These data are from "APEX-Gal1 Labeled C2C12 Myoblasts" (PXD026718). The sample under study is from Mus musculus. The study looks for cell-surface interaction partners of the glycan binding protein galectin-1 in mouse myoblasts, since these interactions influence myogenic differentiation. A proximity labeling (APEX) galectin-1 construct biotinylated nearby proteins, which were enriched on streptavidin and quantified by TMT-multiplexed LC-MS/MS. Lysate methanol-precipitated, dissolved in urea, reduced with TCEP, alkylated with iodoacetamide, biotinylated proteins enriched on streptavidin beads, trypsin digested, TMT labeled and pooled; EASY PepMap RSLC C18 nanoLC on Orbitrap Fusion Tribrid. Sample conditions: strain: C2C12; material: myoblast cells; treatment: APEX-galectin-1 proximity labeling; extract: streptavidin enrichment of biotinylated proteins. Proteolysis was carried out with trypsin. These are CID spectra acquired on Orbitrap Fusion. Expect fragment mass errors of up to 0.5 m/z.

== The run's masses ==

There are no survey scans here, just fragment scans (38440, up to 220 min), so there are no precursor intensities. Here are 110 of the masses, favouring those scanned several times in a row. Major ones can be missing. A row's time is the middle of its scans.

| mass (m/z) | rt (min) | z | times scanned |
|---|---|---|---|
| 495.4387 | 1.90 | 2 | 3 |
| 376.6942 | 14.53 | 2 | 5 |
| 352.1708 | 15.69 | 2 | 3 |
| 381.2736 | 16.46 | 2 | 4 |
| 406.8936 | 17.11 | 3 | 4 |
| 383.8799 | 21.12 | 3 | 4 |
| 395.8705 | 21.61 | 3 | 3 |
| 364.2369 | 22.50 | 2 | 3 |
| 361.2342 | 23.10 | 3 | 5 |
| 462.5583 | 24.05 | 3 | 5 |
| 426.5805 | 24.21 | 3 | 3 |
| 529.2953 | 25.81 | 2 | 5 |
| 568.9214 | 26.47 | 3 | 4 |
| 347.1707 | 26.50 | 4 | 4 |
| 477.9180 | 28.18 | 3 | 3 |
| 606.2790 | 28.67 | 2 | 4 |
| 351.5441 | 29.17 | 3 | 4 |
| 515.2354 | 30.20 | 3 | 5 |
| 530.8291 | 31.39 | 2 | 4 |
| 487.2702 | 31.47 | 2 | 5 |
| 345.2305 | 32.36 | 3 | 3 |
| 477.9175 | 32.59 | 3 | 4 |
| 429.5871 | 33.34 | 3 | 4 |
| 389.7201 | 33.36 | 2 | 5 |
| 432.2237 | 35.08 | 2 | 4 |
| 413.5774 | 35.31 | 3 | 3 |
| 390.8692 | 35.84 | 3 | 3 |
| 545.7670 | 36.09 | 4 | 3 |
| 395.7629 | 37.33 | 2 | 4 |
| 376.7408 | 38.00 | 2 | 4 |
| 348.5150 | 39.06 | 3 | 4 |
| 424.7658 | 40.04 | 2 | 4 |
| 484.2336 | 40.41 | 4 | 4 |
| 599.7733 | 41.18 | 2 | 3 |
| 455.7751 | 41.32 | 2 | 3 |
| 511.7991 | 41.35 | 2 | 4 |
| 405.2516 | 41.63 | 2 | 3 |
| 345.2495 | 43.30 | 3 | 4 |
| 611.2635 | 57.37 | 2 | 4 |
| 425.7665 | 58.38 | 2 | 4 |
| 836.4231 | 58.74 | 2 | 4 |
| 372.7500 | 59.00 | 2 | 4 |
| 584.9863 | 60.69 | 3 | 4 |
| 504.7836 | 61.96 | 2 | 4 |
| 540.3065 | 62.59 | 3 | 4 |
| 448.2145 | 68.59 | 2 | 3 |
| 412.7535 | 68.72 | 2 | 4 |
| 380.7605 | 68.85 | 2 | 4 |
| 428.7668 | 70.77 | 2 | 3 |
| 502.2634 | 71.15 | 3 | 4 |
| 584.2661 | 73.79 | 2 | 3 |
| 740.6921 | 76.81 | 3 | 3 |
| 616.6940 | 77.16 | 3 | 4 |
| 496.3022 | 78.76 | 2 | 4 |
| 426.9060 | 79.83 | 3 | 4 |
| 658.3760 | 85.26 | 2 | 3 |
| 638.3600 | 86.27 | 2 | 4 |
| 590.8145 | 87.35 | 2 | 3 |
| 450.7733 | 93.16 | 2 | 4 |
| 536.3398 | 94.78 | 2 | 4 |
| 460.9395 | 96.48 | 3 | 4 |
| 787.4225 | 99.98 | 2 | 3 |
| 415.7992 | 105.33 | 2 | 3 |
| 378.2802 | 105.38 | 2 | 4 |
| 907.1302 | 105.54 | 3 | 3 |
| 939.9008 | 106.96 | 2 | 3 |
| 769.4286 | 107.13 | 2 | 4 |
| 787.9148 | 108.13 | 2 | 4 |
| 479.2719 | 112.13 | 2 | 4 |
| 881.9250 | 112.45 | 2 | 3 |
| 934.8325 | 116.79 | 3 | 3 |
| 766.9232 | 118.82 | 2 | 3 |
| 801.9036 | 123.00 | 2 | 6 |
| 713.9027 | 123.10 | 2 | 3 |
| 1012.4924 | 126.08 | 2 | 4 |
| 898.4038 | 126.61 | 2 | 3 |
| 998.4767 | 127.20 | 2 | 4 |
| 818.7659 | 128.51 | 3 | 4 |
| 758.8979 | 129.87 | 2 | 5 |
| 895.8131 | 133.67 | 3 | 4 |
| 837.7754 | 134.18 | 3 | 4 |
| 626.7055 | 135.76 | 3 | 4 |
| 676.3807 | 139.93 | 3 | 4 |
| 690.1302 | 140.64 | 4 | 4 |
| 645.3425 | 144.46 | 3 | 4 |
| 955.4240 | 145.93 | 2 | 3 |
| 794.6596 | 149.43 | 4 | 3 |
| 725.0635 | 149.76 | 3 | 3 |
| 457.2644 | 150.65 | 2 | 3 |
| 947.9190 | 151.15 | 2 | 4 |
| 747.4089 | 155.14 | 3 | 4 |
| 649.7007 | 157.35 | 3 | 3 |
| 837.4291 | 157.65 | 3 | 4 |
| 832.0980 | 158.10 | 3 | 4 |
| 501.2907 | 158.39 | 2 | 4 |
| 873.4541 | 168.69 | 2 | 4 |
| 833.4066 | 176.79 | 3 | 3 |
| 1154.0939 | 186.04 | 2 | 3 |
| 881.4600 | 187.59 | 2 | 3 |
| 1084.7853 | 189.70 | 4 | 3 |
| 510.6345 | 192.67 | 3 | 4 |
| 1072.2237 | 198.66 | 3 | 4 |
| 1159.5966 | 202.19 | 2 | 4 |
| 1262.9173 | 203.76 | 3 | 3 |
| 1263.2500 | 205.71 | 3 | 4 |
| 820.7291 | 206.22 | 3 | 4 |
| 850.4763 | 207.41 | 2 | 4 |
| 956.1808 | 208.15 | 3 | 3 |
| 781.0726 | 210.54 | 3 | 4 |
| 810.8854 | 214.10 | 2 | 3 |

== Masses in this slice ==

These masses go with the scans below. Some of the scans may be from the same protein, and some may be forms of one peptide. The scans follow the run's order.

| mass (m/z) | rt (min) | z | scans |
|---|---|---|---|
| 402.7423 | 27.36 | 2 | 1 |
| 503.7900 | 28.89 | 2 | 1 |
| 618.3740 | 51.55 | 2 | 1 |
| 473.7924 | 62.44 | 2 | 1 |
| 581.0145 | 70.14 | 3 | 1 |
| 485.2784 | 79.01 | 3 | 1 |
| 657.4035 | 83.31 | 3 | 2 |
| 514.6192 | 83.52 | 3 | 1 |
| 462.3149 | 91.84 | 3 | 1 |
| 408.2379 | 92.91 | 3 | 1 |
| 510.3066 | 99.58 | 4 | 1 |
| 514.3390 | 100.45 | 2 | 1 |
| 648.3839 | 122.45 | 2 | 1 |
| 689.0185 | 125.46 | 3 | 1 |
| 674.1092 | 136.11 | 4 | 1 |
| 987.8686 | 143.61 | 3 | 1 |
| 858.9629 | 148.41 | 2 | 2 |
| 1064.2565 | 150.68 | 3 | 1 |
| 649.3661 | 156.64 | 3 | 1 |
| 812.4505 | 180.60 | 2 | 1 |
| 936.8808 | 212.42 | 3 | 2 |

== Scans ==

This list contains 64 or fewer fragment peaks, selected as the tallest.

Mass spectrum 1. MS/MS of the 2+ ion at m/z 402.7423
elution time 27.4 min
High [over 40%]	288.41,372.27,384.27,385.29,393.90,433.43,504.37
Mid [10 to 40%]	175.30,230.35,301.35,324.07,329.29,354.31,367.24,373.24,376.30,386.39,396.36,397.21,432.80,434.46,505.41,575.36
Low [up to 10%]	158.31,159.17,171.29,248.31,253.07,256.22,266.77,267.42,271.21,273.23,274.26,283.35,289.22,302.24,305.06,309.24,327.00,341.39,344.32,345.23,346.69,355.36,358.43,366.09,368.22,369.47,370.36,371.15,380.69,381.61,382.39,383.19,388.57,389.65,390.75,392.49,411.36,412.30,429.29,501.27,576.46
Match: TGAAAGK[TMT6plex], probability 95%
Assignments: 376.30: y1 | 433.43: y2 | 504.37: y3 | 575.36: y4 | 288.41: y4(2+) | 324.07: y5(2+) | 159.17: b2 | 230.35: b3 | 301.35: b4 | 372.27: b5 | 429.29: b6 | 354.31: b5-H2O | 411.36: b6-H2O | 393.90: prec-H2O(2+) | 355.36: b5-H2O isotope | 373.24: b5 isotope | 434.46: y2 isotope | 505.41: y3 isotope | 576.46: y4 isotope

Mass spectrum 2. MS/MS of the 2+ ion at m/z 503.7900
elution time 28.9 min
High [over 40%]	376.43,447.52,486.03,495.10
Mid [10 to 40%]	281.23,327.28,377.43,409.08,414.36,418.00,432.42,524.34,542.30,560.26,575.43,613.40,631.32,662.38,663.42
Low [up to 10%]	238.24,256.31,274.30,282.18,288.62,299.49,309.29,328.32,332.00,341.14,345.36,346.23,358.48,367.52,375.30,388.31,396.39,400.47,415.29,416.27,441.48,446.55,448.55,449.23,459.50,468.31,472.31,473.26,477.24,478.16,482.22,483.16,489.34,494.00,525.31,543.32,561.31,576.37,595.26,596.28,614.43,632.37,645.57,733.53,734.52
Match: ATTASQAK[TMT6plex], probability 99%
Assignments: 376.43: y1 | 447.52: y2 | 575.43: y3 | 662.38: y4 | 733.53: y5 | 418.00: y6(2+) | 345.36: b4 | 432.42: b5 | 560.26: b6 | 631.32: b7 | 256.31: b3-H2O | 327.28: b4-H2O | 414.36: b5-H2O | 542.30: b6-H2O | 613.40: b7-H2O | 495.10: prec-H2O(2+) | 377.43: y1 isotope | 415.29: b5-H2O isotope | 448.55: y2 isotope | 561.31: b6 isotope | 576.37: y3 isotope | 632.37: b7 isotope | 663.42: y4 isotope | 734.52: y5 isotope

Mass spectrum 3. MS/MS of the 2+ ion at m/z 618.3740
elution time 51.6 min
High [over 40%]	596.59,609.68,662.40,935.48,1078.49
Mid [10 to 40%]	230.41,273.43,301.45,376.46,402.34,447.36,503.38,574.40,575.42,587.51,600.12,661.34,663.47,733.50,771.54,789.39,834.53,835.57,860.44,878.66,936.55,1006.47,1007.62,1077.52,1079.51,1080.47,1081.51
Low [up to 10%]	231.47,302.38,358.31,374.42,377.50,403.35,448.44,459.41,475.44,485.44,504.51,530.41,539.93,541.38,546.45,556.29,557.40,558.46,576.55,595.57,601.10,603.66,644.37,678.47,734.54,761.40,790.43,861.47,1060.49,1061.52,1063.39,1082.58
Against scan 2, this peptide measures about 229.17 Da heavier. Shared peaks include that scan's y1, y2, y3, y4 and y5. Moved by the same mass: scan 2's b4 to 574.40, b5 to 661.34, b6 to 789.39, b7 to 860.44.
Match: [TMT6plex]-ATTASQAK[TMT6plex], probability 99%
Assignments: 376.46: y1 | 447.36: y2 | 575.42: y3 | 662.40: y4 | 733.50: y5 | 834.53: y6 | 935.48: y7 | 301.45: b1 | 402.34: b2 | 503.38: b3 | 574.40: b4 | 661.34: b5 | 789.39: b6 | 860.44: b7 | 558.46: y3-NH3 | 485.44: b3-H2O | 556.29: b4-H2O | 771.54: b6-H2O | 374.42: a2 | 475.44: a3 | 546.45: a4 | 761.40: a6 | 609.68: prec-H2O(2+) | 377.50: y1 isotope | 403.35: b2 isotope | 448.44: y2 isotope | 504.51: b3 isotope | 576.55: y3 isotope | 663.47: y4 isotope | 734.54: y5 isotope | 790.43: b6 isotope | 835.57: y6 isotope | 861.47: b7 isotope | 936.55: y7 isotope

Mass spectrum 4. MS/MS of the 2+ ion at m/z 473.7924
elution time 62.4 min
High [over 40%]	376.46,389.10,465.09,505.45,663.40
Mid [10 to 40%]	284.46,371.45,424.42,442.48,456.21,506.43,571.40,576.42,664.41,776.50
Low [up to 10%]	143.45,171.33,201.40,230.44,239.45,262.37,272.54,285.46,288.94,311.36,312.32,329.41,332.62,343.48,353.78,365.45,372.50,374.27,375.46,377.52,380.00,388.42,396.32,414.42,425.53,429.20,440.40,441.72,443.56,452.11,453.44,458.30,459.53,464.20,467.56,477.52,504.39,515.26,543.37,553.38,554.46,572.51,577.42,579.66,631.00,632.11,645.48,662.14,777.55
Match: AVLSAEK[TMT6plex], probability 95%
Assignments: 376.46: y1 | 505.45: y2 | 576.42: y3 | 663.40: y4 | 776.50: y5 | 389.10: y5(2+) | 171.33: b2 | 284.46: b3 | 371.45: b4 | 442.48: b5 | 571.40: b6 | 645.48: y4-H2O | 380.00: y5-H2O(2+) | 424.42: b5-H2O | 553.38: b6-H2O | 465.09: prec-H2O(2+) | 372.50: b4 isotope | 377.52: y1 isotope | 425.53: b5-H2O isotope | 443.56: b5 isotope | 506.43: y2 isotope | 554.46: b6-H2O isotope | 572.51: b6 isotope | 577.42: y3 isotope | 664.41: y4 isotope | 777.55: y5 isotope

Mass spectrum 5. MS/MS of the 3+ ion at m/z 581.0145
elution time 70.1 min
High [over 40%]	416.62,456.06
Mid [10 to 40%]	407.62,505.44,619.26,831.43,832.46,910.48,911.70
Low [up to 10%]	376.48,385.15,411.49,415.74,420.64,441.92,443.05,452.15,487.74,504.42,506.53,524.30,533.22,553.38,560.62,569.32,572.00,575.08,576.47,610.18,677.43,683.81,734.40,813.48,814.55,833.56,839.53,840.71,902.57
Match: K[TMT6plex]PLEAAAPGTAEK[TMT6plex], probability 65%; alternatively [TMT6plex]-KPLEAAAPGTAEK[TMT6plex], probability 30%
Assignments (top candidate): 376.48: y1 | 505.44: y2 | 576.47: y3 | 677.43: y4 | 831.43: y6 | 416.62: y6(2+) | 902.57: y7 | 839.53: b6 | 420.64: b6(2+) | 910.48: b7 | 456.06: b7(2+) | 504.42: b8(2+) | 619.26: b11(2+) | 813.48: y6-H2O | 407.62: y6-H2O(2+) or y6-NH3(2+) | 506.53: y2 isotope | 814.55: y6-H2O isotope | 832.46: y6 isotope | 840.71: b6 isotope

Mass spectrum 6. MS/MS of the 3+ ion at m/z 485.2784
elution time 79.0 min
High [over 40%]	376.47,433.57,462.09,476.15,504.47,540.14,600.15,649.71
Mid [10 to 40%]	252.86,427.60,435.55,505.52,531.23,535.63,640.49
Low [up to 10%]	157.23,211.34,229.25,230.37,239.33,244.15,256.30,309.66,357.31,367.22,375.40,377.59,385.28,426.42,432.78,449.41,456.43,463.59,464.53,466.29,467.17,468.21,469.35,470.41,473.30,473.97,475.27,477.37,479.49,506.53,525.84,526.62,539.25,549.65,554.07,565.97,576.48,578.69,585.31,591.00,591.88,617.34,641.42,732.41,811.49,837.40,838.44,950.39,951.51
Match: GVVEVTHDLQK[TMT6plex], probability 99%
Assignments: 376.47: y1 | 504.47: y2 | 252.86: y2(2+) | 732.41: y4 | 435.55: y5(2+) | 535.63: y7(2+) | 600.15: y8(2+) | 649.71: y9(2+) | 433.57: y9(3+) | 157.23: b2 | 256.30: b3 | 385.28: b4 | 585.31: b6 | 837.40: b8 | 476.15: b9(2+) | 540.14: b10(2+) | 591.00: y8-H2O(2+) | 640.49: y9-H2O(2+) | 531.23: b10-H2O(2+) or b10-NH3(2+) | 377.59: y1 isotope | 505.52: y2 isotope | 838.44: b8 isotope

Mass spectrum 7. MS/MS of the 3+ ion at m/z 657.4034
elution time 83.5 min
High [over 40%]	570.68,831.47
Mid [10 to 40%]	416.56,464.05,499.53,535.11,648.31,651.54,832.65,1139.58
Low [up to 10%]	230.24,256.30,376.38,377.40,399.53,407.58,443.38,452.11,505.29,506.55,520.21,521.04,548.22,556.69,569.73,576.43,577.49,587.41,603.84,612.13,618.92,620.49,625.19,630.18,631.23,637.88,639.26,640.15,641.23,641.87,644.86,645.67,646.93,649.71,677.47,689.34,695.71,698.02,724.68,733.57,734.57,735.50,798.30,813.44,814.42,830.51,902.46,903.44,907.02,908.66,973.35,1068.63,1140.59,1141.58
Match: [TMT6plex]-K[TMT6plex]PLEAAAPGTAEK[TMT6plex], probability 99%
Assignments: 376.38: y1 | 505.29: y2 | 576.43: y3 | 677.47: y4 | 734.57: y5 | 831.47: y6 | 416.56: y6(2+) | 902.46: y7 | 464.05: b4(2+) | 499.53: b5(2+) | 1068.63: b6 | 535.11: b6(2+) | 1139.58: b7 | 570.68: b7(2+) | 618.92: b8(2+) | 698.02: b10(2+) | 733.57: b11(2+) | 908.66: b4-H2O | 407.58: y6-H2O(2+) or y6-NH3(2+) | 651.54: prec-H2O(3+) | 377.40: y1 isotope | 577.49: y3 isotope | 735.50: y5 isotope | 832.65: y6 isotope | 903.44: y7 isotope | 1140.59: b7 isotope

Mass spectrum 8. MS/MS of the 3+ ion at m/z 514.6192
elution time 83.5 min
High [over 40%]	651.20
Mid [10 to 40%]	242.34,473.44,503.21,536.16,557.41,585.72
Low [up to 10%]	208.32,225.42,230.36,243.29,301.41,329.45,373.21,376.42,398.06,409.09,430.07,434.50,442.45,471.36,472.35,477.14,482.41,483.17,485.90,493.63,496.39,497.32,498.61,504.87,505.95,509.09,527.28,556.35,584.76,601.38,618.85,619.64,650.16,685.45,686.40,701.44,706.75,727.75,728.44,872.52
Match: LQMVEM[Oxidation]PLAHK[TMT6plex], probability 95%
Assignments: 536.16: y7(2+) | 585.72: y8(2+) | 651.20: y9(2+) | 477.14: y10(3+) | 242.34: b2 | 373.21: b3 | 301.41: b5(2+) | 496.39: y2-NH3

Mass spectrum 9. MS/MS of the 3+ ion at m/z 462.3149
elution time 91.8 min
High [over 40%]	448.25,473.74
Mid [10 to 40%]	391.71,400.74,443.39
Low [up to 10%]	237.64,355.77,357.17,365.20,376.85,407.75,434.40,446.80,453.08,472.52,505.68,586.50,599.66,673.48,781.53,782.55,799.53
Match: K[TMT6plex]AVAISLPK[TMT6plex], probability 40%; alternatively [TMT6plex]-KAVAISLPK[TMT6plex], probability 25%; alternatively none of these, probability 35%
Assignments (top candidate): 473.74: y2 | 237.64: y2(2+) | 673.48: y4 | 357.17: b5(2+) | 799.53: b6 | 400.74: b6(2+) | 781.53: b6-H2O | 391.71: b6-H2O(2+) or b6-NH3(2+) | 448.25: b7-H2O(2+) or b7-NH3(2+)

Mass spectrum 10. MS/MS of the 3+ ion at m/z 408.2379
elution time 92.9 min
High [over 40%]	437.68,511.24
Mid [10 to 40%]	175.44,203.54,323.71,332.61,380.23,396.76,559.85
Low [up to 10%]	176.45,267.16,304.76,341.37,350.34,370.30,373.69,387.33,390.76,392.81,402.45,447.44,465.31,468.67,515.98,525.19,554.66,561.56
Match: DSFDIIK[TMT6plex]R, probability 99%
Assignments: 175.44: y1 | 267.16: y2(2+) | 323.71: y3(2+) | 380.23: y4(2+) | 437.68: y5(2+) | 511.24: y6(2+) | 341.37: y6(3+) | 554.66: y7(2+) | 370.30: y7(3+) | 203.54: b2 | 447.44: b4-H2O

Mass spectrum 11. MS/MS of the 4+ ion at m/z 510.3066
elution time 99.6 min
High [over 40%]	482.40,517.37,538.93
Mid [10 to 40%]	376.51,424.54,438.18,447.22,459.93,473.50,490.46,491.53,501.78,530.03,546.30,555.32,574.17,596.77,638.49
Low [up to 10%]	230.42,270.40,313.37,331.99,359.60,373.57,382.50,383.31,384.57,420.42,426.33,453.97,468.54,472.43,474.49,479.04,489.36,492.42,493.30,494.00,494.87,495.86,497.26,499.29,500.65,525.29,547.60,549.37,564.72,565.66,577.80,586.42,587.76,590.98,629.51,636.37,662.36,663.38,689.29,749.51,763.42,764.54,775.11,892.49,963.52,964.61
Match: HLAGLGLTEAIDK[TMT6plex]NK[TMT6plex], probability 99%
Assignments: 376.51: y1 | 490.46: y2 | 424.54: y3(2+) | 574.17: y6(2+) | 638.49: y7(2+) | 689.29: y8(2+) | 459.93: y8(3+) | 549.37: b6 | 662.36: b7 | 331.99: b7(2+) | 763.42: b8 | 382.50: b8(2+) | 892.49: b9 | 447.22: b9(2+) | 963.52: b10 | 482.40: b10(2+) | 538.93: b11(2+) | 775.11: b13(2+) | 517.37: b13(3+) | 555.32: b14(3+) | 472.43: y2-H2O | 438.18: b9-H2O(2+) | 530.03: b11-H2O(2+) | 596.77: b12(2+) or y13(3+) | 491.53: y2 isotope | 663.38: b7 isotope | 764.54: b8 isotope | 964.61: b10 isotope

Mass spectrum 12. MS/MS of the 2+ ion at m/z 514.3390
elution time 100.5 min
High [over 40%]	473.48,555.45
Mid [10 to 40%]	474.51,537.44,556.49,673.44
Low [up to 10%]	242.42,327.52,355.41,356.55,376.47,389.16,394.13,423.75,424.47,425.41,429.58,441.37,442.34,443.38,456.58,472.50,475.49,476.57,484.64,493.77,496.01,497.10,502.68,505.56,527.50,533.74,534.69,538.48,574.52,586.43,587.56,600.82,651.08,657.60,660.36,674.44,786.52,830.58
Match: AVAISLPK[TMT6plex], probability 99%
Assignments: 376.47: y1 | 473.48: y2 | 586.43: y3 | 673.44: y4 | 429.58: y6(2+) | 242.42: b3 | 355.41: b4 | 442.34: b5 | 555.45: b6 | 424.47: b5-H2O | 537.44: b6-H2O | 527.50: a6 | 505.56: prec-H2O(2+) | 425.41: b5-H2O isotope | 443.38: b5 isotope | 474.51: y2 isotope | 538.48: b6-H2O isotope | 556.49: b6 isotope | 587.56: y3 isotope | 674.44: y4 isotope

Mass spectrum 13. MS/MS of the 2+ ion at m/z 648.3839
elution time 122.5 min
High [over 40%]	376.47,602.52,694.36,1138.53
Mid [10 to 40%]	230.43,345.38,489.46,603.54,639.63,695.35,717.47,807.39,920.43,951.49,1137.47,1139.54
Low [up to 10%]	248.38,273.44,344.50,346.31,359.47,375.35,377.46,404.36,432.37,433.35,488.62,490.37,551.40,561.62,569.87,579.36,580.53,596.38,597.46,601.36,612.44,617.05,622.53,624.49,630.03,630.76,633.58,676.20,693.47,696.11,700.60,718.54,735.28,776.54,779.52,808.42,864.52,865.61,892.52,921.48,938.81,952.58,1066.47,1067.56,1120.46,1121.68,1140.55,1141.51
Match: [TMT6plex]-DSFDIIK[TMT6plex], probability 99%
Assignments: 376.47: y1 | 489.46: y2 | 602.52: y3 | 717.47: y4 | 864.52: y5 | 951.49: y6 | 345.38: b1 | 432.37: b2 | 579.36: b3 | 694.36: b4 | 807.39: b5 | 920.43: b6 | 700.60: y4-NH3 | 404.36: a2 | 551.40: a3 | 639.63: prec-H2O(2+) | 377.46: y1 isotope | 433.35: b2 isotope | 490.37: y2 isotope | 580.53: b3 isotope | 603.54: y3 isotope | 695.35: b4 isotope | 718.54: y4 isotope | 808.42: b5 isotope | 865.61: y5 isotope | 921.48: b6 isotope | 952.58: y6 isotope

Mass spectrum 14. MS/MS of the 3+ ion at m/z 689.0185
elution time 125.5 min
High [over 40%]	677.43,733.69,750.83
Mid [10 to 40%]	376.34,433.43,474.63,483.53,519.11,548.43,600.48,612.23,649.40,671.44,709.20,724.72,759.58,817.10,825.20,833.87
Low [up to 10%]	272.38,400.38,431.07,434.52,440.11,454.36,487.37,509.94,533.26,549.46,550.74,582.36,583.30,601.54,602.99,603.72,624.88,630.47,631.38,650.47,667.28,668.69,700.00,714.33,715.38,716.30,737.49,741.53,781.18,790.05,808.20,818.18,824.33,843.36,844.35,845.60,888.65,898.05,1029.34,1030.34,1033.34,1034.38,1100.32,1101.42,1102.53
Match: SALQSINEWASQTTDGK[TMT6plex], probability 99%
Assignments: 376.34: y1 | 433.43: y2 | 548.43: y3 | 649.40: y4 | 483.53: y7(2+) | 519.11: y8(2+) | 612.23: y9(2+) | 733.69: y11(2+) | 790.05: y12(2+) | 833.87: y13(2+) | 272.38: b3 | 400.38: b4 | 487.37: b5 | 600.48: b6 | 709.20: b13(2+) | 759.58: b14(2+) | 817.10: b15(2+) | 845.60: b16(2+) | 434.52: y2 isotope | 549.46: y3 isotope | 601.54: b6 isotope | 650.47: y4 isotope

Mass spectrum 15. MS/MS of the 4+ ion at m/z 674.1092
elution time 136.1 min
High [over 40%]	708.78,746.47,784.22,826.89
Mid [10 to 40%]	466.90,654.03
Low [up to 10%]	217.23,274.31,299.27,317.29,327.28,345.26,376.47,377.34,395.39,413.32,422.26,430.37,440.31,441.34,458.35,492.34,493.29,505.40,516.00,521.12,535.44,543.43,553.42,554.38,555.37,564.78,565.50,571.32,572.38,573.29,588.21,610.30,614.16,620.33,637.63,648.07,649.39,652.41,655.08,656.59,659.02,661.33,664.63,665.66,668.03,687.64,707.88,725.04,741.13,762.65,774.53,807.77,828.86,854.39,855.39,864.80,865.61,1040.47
Match: TDGALLVNAM[Oxidation]FFK[TMT6plex]PHWDEK[TMT6plex], probability 95%; alternatively TDGALLVNAMFFK[TMT6plex]P[Oxidation]HWDEK[TMT6plex], probability 5%
Assignments (top candidate): 620.33: y3 | 466.90: y7(3+) | 708.78: y13(3+) | 746.47: y14(3+) | 826.89: y17(3+) | 217.23: b2 | 274.31: b3 | 345.26: b4 | 458.35: b5 | 571.32: b6 | 440.31: b5-H2O | 553.42: b6-H2O | 652.41: b7-H2O | 784.22: y15(3+) or b8 | 441.34: b5-H2O isotope | 554.38: b6-H2O isotope | 572.38: b6 isotope

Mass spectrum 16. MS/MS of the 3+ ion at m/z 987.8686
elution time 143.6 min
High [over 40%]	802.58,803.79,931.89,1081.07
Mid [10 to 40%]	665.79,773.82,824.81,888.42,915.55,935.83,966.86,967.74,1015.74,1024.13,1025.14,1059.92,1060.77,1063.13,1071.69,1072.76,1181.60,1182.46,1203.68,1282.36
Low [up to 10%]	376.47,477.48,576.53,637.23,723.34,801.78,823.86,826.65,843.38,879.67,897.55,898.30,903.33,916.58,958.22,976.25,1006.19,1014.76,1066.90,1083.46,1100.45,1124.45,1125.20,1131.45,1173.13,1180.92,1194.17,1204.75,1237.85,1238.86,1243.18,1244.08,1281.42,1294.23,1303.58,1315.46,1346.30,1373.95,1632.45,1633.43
Relative to scan 14, this peptide measures about 896.55 Da heavier. Shared peaks include that scan's y1. Shifted by that mass, divided by the ion's charge: scan 14's y7(2+) to 931.89 (y13(2+) here), y11(2+) to 1181.60 (y17(2+) here).
Match: SALQSINEWASQTTDGK[TMT6plex]LPEVTK[TMT6plex], probability 99%
Assignments: 376.47: y1 | 477.48: y2 | 576.53: y3 | 802.58: y5 | 915.55: y6 | 665.79: y8(2+) | 723.34: y9(2+) | 773.82: y10(2+) | 823.86: y11(2+) | 888.42: y12(2+) | 931.89: y13(2+) | 966.86: y14(2+) | 1059.92: y15(2+) | 1181.60: y17(2+) | 843.38: b8 | 1100.45: b10 | 1315.46: b12 | 1024.13: b17(2+) | 1243.18: b21(2+) | 1083.46: b10-NH3 | 1071.69: b18-H2O(2+) | 916.58: y6 isotope

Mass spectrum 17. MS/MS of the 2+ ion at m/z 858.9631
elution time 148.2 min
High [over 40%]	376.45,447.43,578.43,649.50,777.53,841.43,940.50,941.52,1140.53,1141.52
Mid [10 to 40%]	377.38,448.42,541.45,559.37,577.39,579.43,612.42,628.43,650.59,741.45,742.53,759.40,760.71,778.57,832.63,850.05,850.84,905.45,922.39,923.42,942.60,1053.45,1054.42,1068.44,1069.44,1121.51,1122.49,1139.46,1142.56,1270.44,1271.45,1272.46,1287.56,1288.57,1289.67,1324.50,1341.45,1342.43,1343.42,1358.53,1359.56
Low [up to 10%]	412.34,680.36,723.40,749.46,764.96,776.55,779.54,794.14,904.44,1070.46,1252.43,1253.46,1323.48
Match: STGLAFSLYQAMAK[TMT6plex], probability 99%
Assignments: 376.45: y1 | 447.43: y2 | 578.43: y3 | 649.50: y4 | 1053.45: y7 | 1140.53: y8 | 1287.56: y9 | 764.96: y12(2+) | 577.39: b6 | 1068.44: b10 | 1139.46: b11 | 1270.44: b12 | 412.34: b5-H2O | 559.37: b6-H2O | 1121.51: b11-H2O | 759.40: b8-H2O or y5-H2O | 777.53: y5 or b8 | 922.39: b9-H2O or y6-H2O | 940.50: y6 or b9 | 850.05: prec-H2O(2+) | 377.38: y1 isotope | 448.42: y2 isotope | 579.43: y3 isotope | 650.59: y4 isotope | 1054.42: y7 isotope | 1141.52: y8 isotope | 1288.57: y9 isotope

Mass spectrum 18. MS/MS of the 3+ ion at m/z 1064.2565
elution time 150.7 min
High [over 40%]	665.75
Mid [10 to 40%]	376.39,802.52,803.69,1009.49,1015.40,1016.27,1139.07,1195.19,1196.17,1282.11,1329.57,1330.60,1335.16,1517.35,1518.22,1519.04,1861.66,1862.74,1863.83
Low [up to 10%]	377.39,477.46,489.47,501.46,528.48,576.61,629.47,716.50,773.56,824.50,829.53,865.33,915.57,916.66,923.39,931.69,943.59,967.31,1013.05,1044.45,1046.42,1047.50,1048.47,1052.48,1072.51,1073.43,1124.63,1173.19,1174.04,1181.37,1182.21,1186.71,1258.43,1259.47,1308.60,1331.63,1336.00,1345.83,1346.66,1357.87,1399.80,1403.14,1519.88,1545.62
Compared with scan 16, the neutral mass is about 229.16 Da heavier. Shared peaks include that scan's y1, y2, y3, y5, y6, y14(2+) and y17(2+). Moved by the same mass, divided by the ion's charge: that scan's b8 to 1072.51, b10 to 1329.57, b17(2+) to 1139.07, b21(2+) to 1357.87.
Match: [TMT6plex]-SALQSINEWASQTTDGK[TMT6plex]LPEVTK[TMT6plex], probability 99%
Assignments: 376.39: y1 | 477.46: y2 | 576.61: y3 | 802.52: y5 | 915.57: y6 | 967.31: y14(2+) | 1124.63: y16(2+) | 1181.37: y17(2+) | 1282.11: y19(2+) | 1345.83: y20(2+) | 501.46: b3 | 629.47: b4 | 716.50: b5 | 829.53: b6 | 943.59: b7 | 1072.51: b8 | 1258.43: b9 | 1329.57: b10 | 1861.66: b15 | 1139.07: b17(2+) | 1195.19: b18(2+) | 1357.87: b21(2+) | 1044.45: a8 | 665.75: y8(2+) or b10(2+) | 931.69: y13(2+) or b15(2+) | 377.39: y1 isotope | 803.69: y5 isotope | 1073.43: b8 isotope | 1259.47: b9 isotope | 1330.60: b10 isotope | 1862.74: b15 isotope

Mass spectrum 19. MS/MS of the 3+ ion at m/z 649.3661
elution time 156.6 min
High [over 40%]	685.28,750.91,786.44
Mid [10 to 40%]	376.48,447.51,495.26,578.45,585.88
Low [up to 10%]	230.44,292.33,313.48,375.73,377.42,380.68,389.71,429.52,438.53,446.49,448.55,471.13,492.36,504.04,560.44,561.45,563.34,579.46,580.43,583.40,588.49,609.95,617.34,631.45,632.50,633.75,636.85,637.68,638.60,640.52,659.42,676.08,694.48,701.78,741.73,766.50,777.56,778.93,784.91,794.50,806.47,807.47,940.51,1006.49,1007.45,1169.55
Compared with scan 17, the neutral mass is about 229.16 Da heavier. Recurring here: scan 17's y1 and y3. Moved by the same mass: scan 17's b6 to 806.47.
Match: [TMT6plex]-STGLAFSLYQAMAK[TMT6plex], probability 99%
Assignments: 376.48: y1 | 578.45: y3 | 777.56: y5 | 659.42: b5 | 806.47: b6 | 1006.49: b8 | 504.04: b8(2+) | 685.28: b11(2+) | 429.52: y2-H2O | 640.52: b10-H2O(2+) | 447.51: y2 or b7(2+) | 377.42: y1 isotope | 579.46: y3 isotope | 807.47: b6 isotope | 1007.45: b8 isotope

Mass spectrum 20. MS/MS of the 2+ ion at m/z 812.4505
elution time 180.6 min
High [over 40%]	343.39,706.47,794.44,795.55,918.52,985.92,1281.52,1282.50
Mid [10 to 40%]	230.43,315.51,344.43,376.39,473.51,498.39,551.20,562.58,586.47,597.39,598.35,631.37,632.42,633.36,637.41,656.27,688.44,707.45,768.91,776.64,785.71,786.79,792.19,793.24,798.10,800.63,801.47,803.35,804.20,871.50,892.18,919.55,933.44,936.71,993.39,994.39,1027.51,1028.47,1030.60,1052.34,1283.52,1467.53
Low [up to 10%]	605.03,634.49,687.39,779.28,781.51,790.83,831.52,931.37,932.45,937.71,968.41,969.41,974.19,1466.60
Match: [TMT6plex]-LPSEFDLSAFLR, probability 90%
Assignments: 706.47: y6 | 968.41: y8 | 1281.52: y11 | 343.39: b1 | 656.27: b4 | 918.52: b6 | 688.44: y6-H2O | 707.45: y6 isotope | 919.55: b6 isotope | 1282.50: y11 isotope

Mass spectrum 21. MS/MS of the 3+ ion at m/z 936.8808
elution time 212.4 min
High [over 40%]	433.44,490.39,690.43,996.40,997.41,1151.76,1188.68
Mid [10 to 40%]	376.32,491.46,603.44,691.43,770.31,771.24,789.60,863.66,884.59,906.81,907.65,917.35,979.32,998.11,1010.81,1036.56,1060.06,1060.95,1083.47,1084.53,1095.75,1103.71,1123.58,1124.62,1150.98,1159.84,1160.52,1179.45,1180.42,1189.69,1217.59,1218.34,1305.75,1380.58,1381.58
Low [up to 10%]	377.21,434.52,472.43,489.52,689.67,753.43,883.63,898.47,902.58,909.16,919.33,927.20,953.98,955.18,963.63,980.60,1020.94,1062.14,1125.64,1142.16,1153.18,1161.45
Match: DQAVENILLSPLVVASSLGLVSLGGK[TMT6plex], probability 99%
Assignments: 376.32: y1 | 433.44: y2 | 490.39: y3 | 603.44: y4 | 690.43: y5 | 789.60: y6 | 902.58: y7 | 1159.84: y10 | 863.66: y16(2+) | 963.63: y18(2+) | 770.31: b7 | 883.63: b8 | 996.40: b9 | 1083.47: b10 | 953.98: b19(2+) | 1010.81: b20(2+) | 1060.06: b21(2+) | 1103.71: b22(2+) | 1160.52: b23(2+) | 1188.68: b24(2+) | 1217.59: b25(2+) | 472.43: y3-H2O | 884.59: y7-H2O | 753.43: b7-NH3 | 434.52: y2 isotope | 491.46: y3 isotope | 691.43: y5 isotope | 1084.53: b10 isotope

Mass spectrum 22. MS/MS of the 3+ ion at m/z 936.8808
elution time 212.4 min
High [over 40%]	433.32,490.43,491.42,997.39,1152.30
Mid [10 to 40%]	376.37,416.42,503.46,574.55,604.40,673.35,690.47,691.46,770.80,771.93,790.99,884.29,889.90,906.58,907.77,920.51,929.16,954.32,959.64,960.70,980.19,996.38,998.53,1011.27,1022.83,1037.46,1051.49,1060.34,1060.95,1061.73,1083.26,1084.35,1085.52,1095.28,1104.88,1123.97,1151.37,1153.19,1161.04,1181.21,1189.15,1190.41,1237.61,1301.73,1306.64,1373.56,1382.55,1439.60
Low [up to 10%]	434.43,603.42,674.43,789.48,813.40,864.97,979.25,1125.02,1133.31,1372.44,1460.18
Same precursor as scan 21 and at about the same time. Recurring here: that scan's b19(2+), b21(2+), y1, y2, y3, y4, y5 and y6.
Match: DQAVENILLSPLVVASSLGLVSLGGK[TMT6plex], probability 90%
Assignments: 376.37: y1 | 433.32: y2 | 490.43: y3 | 603.42: y4 | 690.47: y5 | 789.48: y6 | 959.64: y8 | 954.32: b19(2+) | 1060.34: b21(2+) | 1151.37: b23-H2O(2+) | 434.43: y2 isotope | 491.42: y3 isotope | 960.70: y8 isotope

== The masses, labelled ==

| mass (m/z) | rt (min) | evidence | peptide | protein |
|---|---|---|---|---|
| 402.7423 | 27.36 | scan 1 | TGAAAGK[TMT6plex] | H1-3 |
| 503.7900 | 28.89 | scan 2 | ATTASQAK[TMT6plex] | Serpinh1 |
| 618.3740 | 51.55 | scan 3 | [TMT6plex]-ATTASQAK[TMT6plex] | Serpinh1 |
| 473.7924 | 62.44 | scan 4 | AVLSAEK[TMT6plex] | Serpinh1 (or a close relative) |
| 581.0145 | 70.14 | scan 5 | K[TMT6plex]PLEAAAPGTAEK[TMT6plex] (site uncertain) | Serpinh1 |
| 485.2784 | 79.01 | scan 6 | GVVEVTHDLQK[TMT6plex] | Serpinh1 |
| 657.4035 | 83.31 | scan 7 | [TMT6plex]-K[TMT6plex]PLEAAAPGTAEK[TMT6plex] | Serpinh1 |
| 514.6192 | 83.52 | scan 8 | LQMVEM[Oxidation]PLAHK[TMT6plex] | Serpinh1 |
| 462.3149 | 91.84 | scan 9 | K[TMT6plex]AVAISLPK[TMT6plex] (only a guess) | Serpinh1, if the peptide is right |
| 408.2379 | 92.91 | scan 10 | DSFDIIK[TMT6plex]R | Fbln1 |
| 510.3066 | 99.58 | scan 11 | HLAGLGLTEAIDK[TMT6plex]NK[TMT6plex] | Serpinh1 |
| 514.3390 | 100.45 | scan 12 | AVAISLPK[TMT6plex] | Serpinh1 |
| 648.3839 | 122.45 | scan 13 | [TMT6plex]-DSFDIIK[TMT6plex] | Fbln1 |
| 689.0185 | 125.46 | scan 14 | SALQSINEWASQTTDGK[TMT6plex] | Serpinh1 |
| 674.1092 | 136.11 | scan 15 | TDGALLVNAM[Oxidation]FFK[TMT6plex]PHWDEK[TMT6plex] (site uncertain) | Serpinh1 |
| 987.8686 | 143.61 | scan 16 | SALQSINEWASQTTDGK[TMT6plex]LPEVTK[TMT6plex] | Serpinh1 |
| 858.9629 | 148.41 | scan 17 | STGLAFSLYQAMAK[TMT6plex] | Serpinh1 |
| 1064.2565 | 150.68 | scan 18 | [TMT6plex]-SALQSINEWASQTTDGK[TMT6plex]LPEVTK[TMT6plex] | Serpinh1 |
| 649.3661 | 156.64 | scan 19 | [TMT6plex]-STGLAFSLYQAMAK[TMT6plex] | Serpinh1 |
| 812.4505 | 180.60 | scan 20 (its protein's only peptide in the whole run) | [TMT6plex]-LPSEFDLSAFLR | lacZ (rests on one peptide) |
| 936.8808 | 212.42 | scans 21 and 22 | DQAVENILLSPLVVASSLGLVSLGGK[TMT6plex] | Serpinh1 |

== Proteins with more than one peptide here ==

- Scans 2, 3, 4, 5, 6, 7, 8, 11, 12, 14, 15, 16, 17, 18, 19, 21 and 22: 12 peptides of Serpin H1 (Serpinh1, P19324). These scans cover residues 22-34, 46-100, 167-189, 194-212, 252-262 and 300-333 of its 417 residues. 1 of the peptides could also come from a close relative. Scan 9 may belong here too.
- Scans 10 and 13: 2 peptides of Fibulin-1 (Fbln1, Q08879). These scans cover residues 645-652 of its 705 residues.